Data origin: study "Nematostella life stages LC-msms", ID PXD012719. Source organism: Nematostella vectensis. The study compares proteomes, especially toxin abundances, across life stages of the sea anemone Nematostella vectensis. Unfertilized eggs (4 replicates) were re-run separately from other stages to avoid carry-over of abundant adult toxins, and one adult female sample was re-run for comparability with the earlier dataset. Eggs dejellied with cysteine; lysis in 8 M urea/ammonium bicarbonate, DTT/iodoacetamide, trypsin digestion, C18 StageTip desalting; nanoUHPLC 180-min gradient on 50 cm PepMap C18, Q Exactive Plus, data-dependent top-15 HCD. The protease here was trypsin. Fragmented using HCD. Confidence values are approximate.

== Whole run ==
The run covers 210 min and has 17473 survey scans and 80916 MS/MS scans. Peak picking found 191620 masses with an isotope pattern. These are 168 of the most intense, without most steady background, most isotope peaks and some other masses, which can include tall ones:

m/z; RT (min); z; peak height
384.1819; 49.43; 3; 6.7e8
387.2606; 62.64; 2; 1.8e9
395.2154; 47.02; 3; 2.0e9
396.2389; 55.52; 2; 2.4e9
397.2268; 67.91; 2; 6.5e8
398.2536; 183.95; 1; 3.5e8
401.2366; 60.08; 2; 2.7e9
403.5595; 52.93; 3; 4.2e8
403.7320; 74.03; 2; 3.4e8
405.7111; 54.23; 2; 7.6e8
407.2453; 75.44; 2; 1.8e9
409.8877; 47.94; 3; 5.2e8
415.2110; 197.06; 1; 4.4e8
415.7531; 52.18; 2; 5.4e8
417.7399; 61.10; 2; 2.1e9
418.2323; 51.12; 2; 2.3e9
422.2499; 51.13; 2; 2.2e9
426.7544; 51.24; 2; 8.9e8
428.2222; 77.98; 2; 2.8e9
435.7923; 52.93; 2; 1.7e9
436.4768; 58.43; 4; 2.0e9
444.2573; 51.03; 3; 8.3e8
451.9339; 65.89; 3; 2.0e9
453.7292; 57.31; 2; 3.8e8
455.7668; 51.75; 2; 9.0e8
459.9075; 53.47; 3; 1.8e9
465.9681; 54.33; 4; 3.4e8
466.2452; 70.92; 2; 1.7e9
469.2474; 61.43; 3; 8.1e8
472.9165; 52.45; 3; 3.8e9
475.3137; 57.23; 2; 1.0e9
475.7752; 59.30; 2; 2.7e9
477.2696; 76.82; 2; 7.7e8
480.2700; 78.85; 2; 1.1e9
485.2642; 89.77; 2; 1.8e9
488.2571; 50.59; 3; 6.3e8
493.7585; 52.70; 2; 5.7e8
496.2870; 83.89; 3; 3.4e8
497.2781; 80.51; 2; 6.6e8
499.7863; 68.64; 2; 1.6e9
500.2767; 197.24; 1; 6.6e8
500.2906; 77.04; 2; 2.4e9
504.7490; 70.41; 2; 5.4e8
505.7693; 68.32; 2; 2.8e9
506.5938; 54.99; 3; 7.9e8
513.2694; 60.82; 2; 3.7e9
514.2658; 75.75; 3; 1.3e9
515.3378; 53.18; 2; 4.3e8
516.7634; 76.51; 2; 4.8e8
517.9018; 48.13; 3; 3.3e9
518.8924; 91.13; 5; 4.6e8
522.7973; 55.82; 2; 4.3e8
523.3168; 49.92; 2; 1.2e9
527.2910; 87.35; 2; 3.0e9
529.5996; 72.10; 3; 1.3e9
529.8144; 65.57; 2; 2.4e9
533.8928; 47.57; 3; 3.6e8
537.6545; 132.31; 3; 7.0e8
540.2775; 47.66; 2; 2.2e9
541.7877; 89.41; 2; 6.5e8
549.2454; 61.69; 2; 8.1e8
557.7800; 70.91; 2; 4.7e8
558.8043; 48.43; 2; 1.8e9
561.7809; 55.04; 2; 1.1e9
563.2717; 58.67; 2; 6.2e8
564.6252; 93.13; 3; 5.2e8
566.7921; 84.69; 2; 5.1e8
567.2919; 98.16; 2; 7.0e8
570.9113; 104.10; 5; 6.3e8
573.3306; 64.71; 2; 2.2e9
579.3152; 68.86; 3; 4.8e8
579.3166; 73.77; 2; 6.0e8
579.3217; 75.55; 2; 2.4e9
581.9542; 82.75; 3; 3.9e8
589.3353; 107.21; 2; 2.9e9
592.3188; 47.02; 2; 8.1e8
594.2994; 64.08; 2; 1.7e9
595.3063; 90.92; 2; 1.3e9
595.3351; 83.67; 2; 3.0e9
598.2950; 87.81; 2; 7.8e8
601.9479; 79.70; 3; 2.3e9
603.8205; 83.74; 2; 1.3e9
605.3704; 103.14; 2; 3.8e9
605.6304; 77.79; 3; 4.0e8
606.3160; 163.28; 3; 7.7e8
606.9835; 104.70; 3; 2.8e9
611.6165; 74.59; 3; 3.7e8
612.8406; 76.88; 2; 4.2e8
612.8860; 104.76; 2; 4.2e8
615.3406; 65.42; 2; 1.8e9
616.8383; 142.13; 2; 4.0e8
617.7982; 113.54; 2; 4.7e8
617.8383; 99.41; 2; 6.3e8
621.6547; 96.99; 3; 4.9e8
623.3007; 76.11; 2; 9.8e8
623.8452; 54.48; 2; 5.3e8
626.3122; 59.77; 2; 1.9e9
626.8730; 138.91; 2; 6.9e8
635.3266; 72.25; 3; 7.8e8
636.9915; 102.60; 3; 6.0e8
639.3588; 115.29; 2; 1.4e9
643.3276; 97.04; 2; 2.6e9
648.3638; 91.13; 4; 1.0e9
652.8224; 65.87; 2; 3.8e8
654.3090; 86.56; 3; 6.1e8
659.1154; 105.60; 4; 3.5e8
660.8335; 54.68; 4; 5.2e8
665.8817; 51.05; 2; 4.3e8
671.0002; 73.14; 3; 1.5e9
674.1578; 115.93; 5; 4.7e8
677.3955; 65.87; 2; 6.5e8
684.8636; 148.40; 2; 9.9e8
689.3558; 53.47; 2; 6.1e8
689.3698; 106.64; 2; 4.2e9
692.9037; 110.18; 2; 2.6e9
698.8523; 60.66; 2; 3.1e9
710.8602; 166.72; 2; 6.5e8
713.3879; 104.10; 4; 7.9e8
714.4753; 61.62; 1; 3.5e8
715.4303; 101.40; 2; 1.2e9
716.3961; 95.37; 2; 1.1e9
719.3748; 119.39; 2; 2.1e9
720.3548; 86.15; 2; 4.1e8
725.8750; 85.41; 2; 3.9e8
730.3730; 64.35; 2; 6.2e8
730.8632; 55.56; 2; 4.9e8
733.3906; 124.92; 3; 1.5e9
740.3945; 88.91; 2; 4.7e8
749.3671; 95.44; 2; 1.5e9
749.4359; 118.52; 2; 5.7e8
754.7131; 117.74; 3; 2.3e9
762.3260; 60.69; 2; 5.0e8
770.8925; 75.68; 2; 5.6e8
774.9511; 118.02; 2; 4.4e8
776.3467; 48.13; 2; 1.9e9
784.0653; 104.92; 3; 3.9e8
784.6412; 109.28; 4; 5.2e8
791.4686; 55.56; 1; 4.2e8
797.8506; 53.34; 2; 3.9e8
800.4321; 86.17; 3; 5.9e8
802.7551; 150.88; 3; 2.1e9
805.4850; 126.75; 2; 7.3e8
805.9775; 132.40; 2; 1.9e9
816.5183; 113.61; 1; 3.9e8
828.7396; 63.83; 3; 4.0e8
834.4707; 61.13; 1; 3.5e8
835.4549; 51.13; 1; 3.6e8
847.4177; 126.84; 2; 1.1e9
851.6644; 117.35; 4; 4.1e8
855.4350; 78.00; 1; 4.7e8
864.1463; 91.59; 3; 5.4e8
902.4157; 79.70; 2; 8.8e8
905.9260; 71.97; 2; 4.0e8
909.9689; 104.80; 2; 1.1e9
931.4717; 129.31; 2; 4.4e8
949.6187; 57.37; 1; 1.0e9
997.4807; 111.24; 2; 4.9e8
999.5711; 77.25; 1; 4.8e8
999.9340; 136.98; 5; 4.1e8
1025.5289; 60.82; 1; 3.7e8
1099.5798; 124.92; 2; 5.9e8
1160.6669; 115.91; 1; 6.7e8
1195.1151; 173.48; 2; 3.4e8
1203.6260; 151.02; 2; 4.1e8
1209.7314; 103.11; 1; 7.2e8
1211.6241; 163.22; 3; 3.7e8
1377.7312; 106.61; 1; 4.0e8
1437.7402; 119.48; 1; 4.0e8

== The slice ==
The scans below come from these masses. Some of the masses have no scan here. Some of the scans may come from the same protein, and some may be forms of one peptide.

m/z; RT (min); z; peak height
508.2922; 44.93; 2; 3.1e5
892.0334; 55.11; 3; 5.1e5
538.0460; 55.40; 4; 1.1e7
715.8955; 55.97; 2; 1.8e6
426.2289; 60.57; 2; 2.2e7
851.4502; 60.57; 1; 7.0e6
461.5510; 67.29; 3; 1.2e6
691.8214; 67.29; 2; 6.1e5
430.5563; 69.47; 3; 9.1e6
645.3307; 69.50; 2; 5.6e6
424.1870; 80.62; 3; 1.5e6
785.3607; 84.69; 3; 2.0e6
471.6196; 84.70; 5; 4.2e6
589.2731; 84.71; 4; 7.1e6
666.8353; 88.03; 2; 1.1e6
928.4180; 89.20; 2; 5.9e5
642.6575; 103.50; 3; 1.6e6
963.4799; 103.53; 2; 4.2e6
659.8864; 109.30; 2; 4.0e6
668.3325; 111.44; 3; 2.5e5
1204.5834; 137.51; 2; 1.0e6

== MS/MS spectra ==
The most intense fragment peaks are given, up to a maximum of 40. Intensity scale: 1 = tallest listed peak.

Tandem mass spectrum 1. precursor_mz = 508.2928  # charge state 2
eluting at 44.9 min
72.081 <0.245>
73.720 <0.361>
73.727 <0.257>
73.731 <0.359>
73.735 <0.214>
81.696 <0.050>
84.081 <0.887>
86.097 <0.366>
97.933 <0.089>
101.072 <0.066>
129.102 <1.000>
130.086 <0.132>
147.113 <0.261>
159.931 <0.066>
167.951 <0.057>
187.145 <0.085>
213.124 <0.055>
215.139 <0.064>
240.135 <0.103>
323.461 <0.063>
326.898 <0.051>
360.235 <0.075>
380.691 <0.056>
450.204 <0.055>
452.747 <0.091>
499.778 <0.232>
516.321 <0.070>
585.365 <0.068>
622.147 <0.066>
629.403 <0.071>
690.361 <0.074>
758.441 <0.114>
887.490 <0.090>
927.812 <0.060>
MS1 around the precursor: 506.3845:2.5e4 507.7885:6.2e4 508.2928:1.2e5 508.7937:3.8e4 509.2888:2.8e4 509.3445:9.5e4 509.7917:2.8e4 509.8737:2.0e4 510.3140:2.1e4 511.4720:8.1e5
Top hit: KEEIAAQVK
Est. probability: 99%
Runners-up: none
Protein: Uncharacterized protein (NEMVEDRAFT_v1g236578, A7RRT7)
Peak annotations:
- 72.08: V immonium
- 84.08: K-NH3 immonium
- 86.10: L/I immonium
- 101.07: Q immonium
- 129.10: y1-H2O
- 130.09: y1-NH3
- 147.11: y1
- 240.14: b2-H2O
- 499.78: prec-NH3^2
- 516.32: y5
- 629.40: y6
- 758.44: y7
- 887.49: y8

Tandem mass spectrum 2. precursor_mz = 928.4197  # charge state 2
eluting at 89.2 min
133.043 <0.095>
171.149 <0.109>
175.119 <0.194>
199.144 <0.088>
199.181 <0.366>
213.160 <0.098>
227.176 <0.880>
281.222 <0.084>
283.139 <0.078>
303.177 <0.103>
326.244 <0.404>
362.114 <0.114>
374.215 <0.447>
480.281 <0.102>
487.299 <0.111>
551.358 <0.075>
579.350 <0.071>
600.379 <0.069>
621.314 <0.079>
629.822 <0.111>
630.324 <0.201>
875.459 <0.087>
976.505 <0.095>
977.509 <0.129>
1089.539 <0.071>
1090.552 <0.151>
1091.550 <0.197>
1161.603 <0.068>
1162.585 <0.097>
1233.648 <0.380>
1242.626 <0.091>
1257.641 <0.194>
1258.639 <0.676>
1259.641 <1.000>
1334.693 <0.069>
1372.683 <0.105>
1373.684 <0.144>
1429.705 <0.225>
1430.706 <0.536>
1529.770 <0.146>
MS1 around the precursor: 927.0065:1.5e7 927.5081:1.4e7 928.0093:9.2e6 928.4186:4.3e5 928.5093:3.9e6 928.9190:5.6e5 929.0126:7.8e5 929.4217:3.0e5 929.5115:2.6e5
Top hit: NSC[+57.0215]C[+57.0215]TPEFTVELAATR
Est. probability: 90%
Runners-up: none
Protein: Folate receptor-like domain-containing protein (NEMVEDRAFT_v1g96929, A7RXK6)
Peak annotations:
- 133.04: C(cam) immonium
- 175.12: y1
- 362.11: b3
- 1233.65: y11
- 1334.69: y12

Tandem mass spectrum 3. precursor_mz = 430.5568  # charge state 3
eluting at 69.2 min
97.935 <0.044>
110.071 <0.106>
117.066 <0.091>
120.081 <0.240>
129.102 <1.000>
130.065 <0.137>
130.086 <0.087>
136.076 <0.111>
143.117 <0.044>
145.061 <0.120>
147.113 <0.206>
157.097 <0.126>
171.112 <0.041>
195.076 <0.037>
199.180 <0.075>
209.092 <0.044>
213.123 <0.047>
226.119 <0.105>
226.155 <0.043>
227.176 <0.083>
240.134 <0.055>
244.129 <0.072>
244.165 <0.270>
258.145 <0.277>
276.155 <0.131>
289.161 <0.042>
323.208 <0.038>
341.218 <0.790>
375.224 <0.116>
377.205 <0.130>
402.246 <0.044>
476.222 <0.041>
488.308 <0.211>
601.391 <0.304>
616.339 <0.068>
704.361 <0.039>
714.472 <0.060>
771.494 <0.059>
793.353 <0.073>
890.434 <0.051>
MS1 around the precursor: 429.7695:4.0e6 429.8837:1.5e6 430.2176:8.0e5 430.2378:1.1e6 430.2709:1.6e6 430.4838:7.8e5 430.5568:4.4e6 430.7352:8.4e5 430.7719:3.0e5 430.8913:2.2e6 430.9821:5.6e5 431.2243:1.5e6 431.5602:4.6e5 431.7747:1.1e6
Top hit: GVDKWTFDPPK
Est. probability: 99%
Runners-up: none
Protein: Ferritin (NEMVEDRAFT_v1g208427, A7S8I5)
Peak annotations:
- 120.08: F immonium
- 129.10: a2
- 130.09: y1-NH3
- 147.11: y1
- 157.10: b2
- 171.11: y3^2
- 226.16: y2-H2O
- 244.13: a3
- 244.17: y2
- 323.21: y3-H2O
- 341.22: y3
- 704.36: y6
- 890.43: y7

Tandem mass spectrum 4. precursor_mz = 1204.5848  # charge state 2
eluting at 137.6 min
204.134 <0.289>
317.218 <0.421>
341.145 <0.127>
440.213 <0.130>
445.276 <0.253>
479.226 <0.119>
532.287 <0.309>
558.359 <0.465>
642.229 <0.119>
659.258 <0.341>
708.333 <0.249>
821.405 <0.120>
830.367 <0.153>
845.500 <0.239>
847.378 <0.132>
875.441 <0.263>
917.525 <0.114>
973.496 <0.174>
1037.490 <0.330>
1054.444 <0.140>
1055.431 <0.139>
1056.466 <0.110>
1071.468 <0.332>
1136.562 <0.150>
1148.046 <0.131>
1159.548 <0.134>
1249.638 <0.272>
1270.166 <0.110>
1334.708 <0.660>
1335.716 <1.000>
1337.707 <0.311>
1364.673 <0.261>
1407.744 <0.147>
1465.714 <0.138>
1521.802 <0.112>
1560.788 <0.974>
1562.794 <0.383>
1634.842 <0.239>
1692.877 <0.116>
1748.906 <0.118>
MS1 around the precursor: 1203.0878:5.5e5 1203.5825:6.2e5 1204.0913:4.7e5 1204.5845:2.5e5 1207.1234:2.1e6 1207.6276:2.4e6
Top hit: DPQVQDFLESNFLGEQVDSIK
Est. probability: 90%
Runners-up: none
Protein: Ferritin (NEMVEDRAFT_v1g208427, A7S8I5)
Peak annotations:
- 341.15: b3
- 440.21: b4
- 830.37: b7
- 875.44: y8
- 1249.64: y11
- 1465.71: y13
- 1560.79: y14-H2O

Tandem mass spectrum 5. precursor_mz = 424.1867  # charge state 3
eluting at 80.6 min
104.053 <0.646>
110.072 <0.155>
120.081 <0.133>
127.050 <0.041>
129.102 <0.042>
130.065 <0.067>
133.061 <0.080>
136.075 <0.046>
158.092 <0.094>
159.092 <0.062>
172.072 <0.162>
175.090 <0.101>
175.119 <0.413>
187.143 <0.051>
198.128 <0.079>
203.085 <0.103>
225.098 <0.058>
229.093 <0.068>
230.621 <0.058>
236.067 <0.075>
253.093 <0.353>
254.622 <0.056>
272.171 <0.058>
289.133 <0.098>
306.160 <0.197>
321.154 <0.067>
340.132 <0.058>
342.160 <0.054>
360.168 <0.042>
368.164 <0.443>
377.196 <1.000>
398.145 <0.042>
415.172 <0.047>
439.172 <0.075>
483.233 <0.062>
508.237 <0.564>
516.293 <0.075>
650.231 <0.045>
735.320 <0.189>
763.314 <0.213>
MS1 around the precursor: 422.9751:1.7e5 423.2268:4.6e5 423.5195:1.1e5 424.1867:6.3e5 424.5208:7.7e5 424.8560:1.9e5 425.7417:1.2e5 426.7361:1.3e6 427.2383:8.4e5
Top hit: DHWGN[-17.0265]GLMAMR
Est. probability: 70%
Runners-up: none
Protein: Ferritin (NEMVEDRAFT_v1g208427, A7S8I5), if the peptide is right
Peak annotations:
- 104.05: M immonium
- 110.07: H immonium
- 127.05: b2^2
- 158.09: y1-NH3
- 159.09: W immonium
- 175.09: int. MA-CO
- 175.12: y1
- 203.09: int. MA
- 225.10: a2
- 253.09: b2
- 254.62: y4^2
- 289.13: y2-NH3
- 306.16: y2
- 360.17: y3-NH3
- 377.20: y3
- 398.15: int. WGN[-17.0265]G
- 439.17: b3
- 508.24: y4
- 650.23: b6
- 735.32: a7
- 763.31: b7

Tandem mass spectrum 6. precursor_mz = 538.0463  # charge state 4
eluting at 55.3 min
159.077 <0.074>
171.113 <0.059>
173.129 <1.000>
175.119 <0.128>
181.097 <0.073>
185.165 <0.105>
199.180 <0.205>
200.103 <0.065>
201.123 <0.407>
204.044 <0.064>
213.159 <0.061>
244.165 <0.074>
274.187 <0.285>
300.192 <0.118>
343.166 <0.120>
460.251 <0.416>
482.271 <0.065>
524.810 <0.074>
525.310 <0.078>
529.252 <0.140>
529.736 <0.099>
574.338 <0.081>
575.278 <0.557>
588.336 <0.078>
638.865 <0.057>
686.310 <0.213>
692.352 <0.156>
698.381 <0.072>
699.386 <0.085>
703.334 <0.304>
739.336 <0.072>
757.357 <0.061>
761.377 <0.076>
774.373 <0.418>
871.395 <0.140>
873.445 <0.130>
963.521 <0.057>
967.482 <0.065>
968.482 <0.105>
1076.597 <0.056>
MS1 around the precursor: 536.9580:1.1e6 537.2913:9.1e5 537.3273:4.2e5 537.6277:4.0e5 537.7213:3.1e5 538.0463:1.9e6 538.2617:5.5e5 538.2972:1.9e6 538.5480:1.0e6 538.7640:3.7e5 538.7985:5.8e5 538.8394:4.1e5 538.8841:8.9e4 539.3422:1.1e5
Top hit: no confident match

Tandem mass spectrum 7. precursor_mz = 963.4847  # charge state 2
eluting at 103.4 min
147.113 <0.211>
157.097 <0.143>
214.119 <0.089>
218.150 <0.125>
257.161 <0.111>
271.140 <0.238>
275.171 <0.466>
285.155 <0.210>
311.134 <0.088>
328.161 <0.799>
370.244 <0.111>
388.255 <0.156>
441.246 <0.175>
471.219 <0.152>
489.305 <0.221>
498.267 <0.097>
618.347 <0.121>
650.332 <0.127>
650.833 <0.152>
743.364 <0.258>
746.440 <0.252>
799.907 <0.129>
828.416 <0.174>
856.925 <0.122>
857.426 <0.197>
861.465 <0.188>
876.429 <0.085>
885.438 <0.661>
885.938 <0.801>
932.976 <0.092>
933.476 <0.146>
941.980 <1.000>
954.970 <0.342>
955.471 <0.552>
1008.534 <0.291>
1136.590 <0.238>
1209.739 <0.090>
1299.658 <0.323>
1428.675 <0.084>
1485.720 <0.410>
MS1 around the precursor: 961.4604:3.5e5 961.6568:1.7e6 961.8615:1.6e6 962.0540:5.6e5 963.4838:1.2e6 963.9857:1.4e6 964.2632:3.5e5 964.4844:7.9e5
Top hit: [+43.0058]-LGGGLGEYQFDKETLGAK
Est. probability: 90%
Runners-up: none
Protein: Ferritin (NEMVEDRAFT_v1g208427, A7S8I5)
Peak annotations:
- 147.11: y1
- 157.10: b1
- 214.12: b2
- 218.15: y2
- 257.16: y3-H2O
- 271.14: b3
- 275.17: y3
- 285.16: int. GGGL
- 328.16: b4
- 370.24: y4-H2O
- 388.26: y4
- 441.25: b5
- 489.31: y5
- 498.27: b6
- 618.35: y6
- 650.33: y11^2
- 650.83: y11^2 isotope
- 743.36: y13^2
- 746.44: y7
- 799.91: y14^2
- 828.42: y15^2
- 856.93: y16^2
- 857.43: y16^2 isotope
- 861.47: y8
- 876.43: y17-H2O^2
- 885.44: y17^2
- 885.94: y17^2 isotope
- 954.97: prec-NH3^2
- 955.47: prec-NH3^2 isotope
- 1008.53: y9
- 1136.59: y10
- 1299.66: y11
- 1485.72: y13

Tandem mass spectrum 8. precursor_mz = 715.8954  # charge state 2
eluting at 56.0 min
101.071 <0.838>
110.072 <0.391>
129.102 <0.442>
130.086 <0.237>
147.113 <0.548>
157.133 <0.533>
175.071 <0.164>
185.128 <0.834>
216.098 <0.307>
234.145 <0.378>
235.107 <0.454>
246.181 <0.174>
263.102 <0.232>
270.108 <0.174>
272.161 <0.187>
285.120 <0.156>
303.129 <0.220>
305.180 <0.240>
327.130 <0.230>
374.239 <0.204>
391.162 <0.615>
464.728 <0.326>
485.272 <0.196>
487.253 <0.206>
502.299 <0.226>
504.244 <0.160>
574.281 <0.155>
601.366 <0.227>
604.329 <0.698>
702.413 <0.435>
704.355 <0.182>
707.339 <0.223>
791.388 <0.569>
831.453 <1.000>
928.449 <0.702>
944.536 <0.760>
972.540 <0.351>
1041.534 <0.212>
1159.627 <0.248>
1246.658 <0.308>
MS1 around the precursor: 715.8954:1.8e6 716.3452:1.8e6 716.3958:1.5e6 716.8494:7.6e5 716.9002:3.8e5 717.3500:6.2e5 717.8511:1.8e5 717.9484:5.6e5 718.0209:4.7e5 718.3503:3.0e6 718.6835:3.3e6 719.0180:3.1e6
Top hit: IASSQIETVQQVK
Est. probability: 99%
Runners-up: none
Protein: Cobalamin-independent methionine synthase MetE C-terminal/archaeal domain-containing protein (NEMVEDRAFT_v1g238554, A7RIK3)
Peak annotations:
- 101.07: Q immonium
- 129.10: y1-H2O
- 130.09: y1-NH3
- 147.11: y1
- 157.13: a2
- 175.07: int. SS
- 185.13: b2
- 216.10: int. SQ
- 246.18: y2
- 272.16: b3
- 285.12: int. SSQ-H2O
- 303.13: int. SSQ
- 374.24: y3
- 485.27: y4-NH3
- 487.25: b5
- 502.30: y4
- 601.37: y5
- 702.41: y6
- 831.45: y7
- 944.54: y8
- 1159.63: y10
- 1246.66: y11

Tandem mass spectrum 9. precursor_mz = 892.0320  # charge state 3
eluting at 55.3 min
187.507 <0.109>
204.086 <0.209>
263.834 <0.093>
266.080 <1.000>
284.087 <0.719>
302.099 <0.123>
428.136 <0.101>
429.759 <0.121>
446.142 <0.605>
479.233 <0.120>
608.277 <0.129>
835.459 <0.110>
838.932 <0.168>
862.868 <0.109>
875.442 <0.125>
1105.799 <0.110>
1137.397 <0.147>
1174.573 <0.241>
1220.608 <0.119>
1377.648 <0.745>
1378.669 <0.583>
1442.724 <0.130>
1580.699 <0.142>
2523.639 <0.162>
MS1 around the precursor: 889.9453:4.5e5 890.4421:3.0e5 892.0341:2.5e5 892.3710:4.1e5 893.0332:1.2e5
Top hit: no peptide assigned

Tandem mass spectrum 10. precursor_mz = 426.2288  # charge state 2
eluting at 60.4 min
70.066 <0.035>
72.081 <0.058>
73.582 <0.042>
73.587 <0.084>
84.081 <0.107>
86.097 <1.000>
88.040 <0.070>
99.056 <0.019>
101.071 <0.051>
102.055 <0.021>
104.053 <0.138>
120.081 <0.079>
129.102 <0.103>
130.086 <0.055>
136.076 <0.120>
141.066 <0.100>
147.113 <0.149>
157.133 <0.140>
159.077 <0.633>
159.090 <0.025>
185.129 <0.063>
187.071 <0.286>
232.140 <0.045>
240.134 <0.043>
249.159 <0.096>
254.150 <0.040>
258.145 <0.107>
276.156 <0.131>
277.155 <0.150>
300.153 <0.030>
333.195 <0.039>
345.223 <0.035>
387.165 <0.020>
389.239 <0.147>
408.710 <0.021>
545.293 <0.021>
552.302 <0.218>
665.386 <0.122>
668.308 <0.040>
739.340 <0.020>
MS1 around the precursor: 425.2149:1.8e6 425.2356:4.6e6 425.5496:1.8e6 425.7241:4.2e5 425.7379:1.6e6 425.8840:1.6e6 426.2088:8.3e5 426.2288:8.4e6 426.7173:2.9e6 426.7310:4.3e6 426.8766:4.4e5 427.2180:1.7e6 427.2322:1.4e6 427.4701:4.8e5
Top hit: DALYLEK
Est. probability: 99%
Runners-up: none
Protein: Ferritin (NEMVEDRAFT_v1g208427, A7S8I5)
Peak annotations:
- 84.08: K-NH3 immonium
- 86.10: L/I immonium
- 88.04: a1
- 102.06: E immonium
- 129.10: y1-H2O
- 130.09: y1-NH3
- 136.08: Y immonium
- 147.11: y1
- 157.13: int. AL-CO
- 159.08: a2
- 185.13: int. AL
- 187.07: b2
- 249.16: int. LY-CO
- 258.15: y2-H2O
- 276.16: y2
- 277.16: int. LY
- 300.15: b3
- 333.20: y5^2
- 389.24: y3
- 552.30: y4
- 665.39: y5

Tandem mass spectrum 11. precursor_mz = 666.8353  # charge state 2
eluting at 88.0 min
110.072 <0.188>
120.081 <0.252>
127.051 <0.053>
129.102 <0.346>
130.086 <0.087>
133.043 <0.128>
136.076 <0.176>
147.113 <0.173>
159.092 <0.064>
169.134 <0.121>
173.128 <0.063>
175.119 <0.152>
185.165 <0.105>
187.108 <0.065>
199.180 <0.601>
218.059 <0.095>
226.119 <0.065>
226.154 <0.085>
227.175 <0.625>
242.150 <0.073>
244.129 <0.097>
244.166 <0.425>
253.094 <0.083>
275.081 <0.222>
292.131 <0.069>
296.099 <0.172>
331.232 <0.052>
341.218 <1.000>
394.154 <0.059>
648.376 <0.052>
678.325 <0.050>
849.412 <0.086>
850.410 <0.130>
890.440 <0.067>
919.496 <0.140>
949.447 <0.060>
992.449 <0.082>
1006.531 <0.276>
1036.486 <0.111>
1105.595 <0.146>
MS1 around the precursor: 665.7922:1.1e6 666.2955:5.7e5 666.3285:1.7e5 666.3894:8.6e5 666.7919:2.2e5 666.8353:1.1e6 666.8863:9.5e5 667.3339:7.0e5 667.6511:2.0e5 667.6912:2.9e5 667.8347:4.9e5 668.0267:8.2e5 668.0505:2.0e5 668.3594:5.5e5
Top hit: [+43.0058]-GVDKWTFDPPK
Est. probability: 40%
Runners-up: none
Protein: Ferritin (NEMVEDRAFT_v1g208427, A7S8I5), if the peptide is right
Peak annotations:
- 120.08: F immonium
- 129.10: y1-H2O
- 130.09: y1-NH3
- 147.11: y1
- 159.09: W immonium
- 226.15: y2-H2O
- 244.17: y2
- 341.22: y3
- 890.44: y7
- 992.45: b8

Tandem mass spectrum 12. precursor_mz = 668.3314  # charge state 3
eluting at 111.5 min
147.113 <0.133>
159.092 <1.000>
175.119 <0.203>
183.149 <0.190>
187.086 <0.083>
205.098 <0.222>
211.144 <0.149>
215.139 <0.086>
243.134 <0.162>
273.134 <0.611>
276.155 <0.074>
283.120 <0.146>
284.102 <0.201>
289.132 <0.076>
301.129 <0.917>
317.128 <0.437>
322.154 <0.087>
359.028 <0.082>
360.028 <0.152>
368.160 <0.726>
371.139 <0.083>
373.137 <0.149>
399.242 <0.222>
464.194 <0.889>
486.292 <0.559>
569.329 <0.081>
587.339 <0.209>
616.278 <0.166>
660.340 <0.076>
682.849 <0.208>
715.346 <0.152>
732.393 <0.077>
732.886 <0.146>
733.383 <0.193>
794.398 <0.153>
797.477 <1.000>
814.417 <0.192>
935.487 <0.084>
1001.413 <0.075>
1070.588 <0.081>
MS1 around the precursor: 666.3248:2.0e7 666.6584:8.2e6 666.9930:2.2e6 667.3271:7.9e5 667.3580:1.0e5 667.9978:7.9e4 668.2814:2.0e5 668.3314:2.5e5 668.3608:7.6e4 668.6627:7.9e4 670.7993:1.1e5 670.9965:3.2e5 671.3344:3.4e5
Top hit: C[+57.0215]GVIGEVGC[+57.0215]SWPLTPIEK selected as M+1
Est. probability: 99%
Runners-up: none
Protein: Phosphotriesterase-related protein (v1g177083, A7RFA1)
Peak annotations:
- 147.11: y1
- 159.09: W immonium
- 183.15: int. PL-CO
- 211.14: int. PL
- 215.14: int. LT
- 243.13: int. IE
- 276.16: y2
- 289.13: a3
- 317.13: b3
- 399.24: y7^2
- 486.29: y4
- 569.33: y5-H2O
- 587.34: y5
- 616.28: b6
- 715.35: b7
- 797.48: y7
- 1001.41: b10-H2O
- 1070.59: y9

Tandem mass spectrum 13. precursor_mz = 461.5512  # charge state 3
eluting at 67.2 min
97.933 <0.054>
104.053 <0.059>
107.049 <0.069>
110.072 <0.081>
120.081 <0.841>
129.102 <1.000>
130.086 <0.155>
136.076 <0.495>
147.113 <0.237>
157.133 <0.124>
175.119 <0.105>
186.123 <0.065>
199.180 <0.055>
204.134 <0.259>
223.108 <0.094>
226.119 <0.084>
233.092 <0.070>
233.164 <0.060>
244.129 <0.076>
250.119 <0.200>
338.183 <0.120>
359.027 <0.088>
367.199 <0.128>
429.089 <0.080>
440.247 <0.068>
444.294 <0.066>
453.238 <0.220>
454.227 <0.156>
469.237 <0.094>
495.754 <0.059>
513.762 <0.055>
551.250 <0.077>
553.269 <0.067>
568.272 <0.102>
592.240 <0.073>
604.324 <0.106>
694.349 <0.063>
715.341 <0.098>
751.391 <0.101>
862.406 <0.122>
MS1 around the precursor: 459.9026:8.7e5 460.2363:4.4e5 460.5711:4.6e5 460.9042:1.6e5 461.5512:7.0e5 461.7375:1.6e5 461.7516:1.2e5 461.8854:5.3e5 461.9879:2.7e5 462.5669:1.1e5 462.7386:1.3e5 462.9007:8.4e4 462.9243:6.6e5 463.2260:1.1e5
Top hit: NYDKFFNSYGK
Est. probability: 99%
Runners-up: none
Protein: Mo25-like protein (NEMVEDRAFT_v1g185991, A7S5R7)
Peak annotations:
- 120.08: F immonium
- 129.10: y1-H2O
- 130.09: y1-NH3
- 136.08: Y immonium
- 147.11: y1
- 186.12: y2-H2O
- 204.13: y2
- 244.13: int. DK
- 250.12: a2
- 367.20: y3
- 454.23: y4
- 495.75: y8^2
- 551.25: y5-NH3
- 553.27: y9^2
- 568.27: y5
- 715.34: y6
- 862.41: y7

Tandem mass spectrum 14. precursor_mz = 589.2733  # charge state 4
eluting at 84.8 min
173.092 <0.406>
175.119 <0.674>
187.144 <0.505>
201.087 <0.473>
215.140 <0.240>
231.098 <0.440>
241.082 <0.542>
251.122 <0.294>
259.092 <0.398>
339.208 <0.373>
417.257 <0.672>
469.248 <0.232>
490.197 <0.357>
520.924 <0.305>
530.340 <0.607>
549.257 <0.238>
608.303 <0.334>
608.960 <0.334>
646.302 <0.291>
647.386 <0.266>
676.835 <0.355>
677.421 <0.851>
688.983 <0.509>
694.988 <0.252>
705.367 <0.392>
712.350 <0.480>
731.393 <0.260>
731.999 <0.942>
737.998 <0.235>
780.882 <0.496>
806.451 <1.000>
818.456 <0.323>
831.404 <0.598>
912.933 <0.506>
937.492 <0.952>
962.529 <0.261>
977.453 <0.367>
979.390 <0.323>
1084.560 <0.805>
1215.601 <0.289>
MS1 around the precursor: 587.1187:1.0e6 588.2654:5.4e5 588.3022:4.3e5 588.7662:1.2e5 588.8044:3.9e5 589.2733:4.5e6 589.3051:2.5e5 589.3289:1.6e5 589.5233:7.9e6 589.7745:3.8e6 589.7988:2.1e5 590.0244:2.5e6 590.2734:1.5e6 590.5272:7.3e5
Top hit: AAEEEYTHAHMFMEFLNKR
Est. probability: 99%
Runners-up: none
Protein: Ferritin (NEMVEDRAFT_v1g208427, A7S8I5)
Peak annotations:
- 173.09: int. AE-CO
- 175.12: y1
- 201.09: int. AE
- 231.10: int. EE-CO
- 241.08: int. EE-H2O
- 259.09: int. EE
- 339.21: y5^2
- 417.26: y3
- 469.25: y7^2
- 520.92: y12^3
- 530.34: y4
- 608.30: y9^2
- 608.96: y14^3
- 676.84: y10^2
- 694.99: y16^3
- 712.35: y11^2
- 738.00: y17^3
- 780.88: y12^2
- 806.45: y6
- 831.40: y13^2
- 912.93: y14^2
- 937.49: y7
- 977.45: y15^2
- 1084.56: y8
- 1215.60: y9

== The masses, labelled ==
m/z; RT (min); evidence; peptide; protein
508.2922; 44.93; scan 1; KEEIAAQVK; Uncharacterized protein (A7RRT7)
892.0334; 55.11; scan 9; unknown; -
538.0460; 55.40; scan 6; unknown; -
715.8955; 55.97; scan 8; IASSQIETVQQVK; Cobalamin-independent methionine synthase MetE C-terminal/archaeal domain-containing protein (A7RIK3)
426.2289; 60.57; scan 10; DALYLEK; Ferritin (A7S8I5)
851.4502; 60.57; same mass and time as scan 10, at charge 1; DALYLEK; Ferritin (A7S8I5)
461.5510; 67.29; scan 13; NYDKFFNSYGK; Mo25-like protein (A7S5R7)
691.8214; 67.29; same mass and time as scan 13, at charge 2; NYDKFFNSYGK; Mo25-like protein (A7S5R7)
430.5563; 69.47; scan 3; GVDKWTFDPPK; Ferritin (A7S8I5)
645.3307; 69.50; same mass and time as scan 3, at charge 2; GVDKWTFDPPK; Ferritin (A7S8I5)
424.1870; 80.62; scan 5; DHWGN[-17.0265]GLMAMR (uncertain); Ferritin (A7S8I5), if the peptide is right
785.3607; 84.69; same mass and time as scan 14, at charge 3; AAEEEYTHAHMFMEFLNKR; Ferritin (A7S8I5)
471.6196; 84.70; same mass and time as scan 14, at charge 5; AAEEEYTHAHMFMEFLNKR; Ferritin (A7S8I5)
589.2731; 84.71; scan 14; AAEEEYTHAHMFMEFLNKR; Ferritin (A7S8I5)
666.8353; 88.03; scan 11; [+43.0058]-GVDKWTFDPPK (only a guess); Ferritin (A7S8I5), if the peptide is right
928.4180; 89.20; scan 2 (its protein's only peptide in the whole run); NSC[+57.0215]C[+57.0215]TPEFTVELAATR; Folate receptor-like domain-containing protein (A7RXK6) (rests on one peptide)
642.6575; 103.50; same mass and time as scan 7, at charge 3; [+43.0058]-LGGGLGEYQFDKETLGAK; Ferritin (A7S8I5)
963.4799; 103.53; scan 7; [+43.0058]-LGGGLGEYQFDKETLGAK; Ferritin (A7S8I5)
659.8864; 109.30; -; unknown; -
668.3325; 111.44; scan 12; C[+57.0215]GVIGEVGC[+57.0215]SWPLTPIEK selected as M+1; v1g177083
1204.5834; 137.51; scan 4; DPQVQDFLESNFLGEQVDSIK; Ferritin (A7S8I5)

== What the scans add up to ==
- Scans 3, 4, 7, 10 and 14: 5 peptides of Ferritin (NEMVEDRAFT_v1g208427, A7S8I5). These scans cover residues 39-49, 131-149, 175-181, 199-219 and 231-248 of its 248 residues. Scans 5 and 11 may belong here too.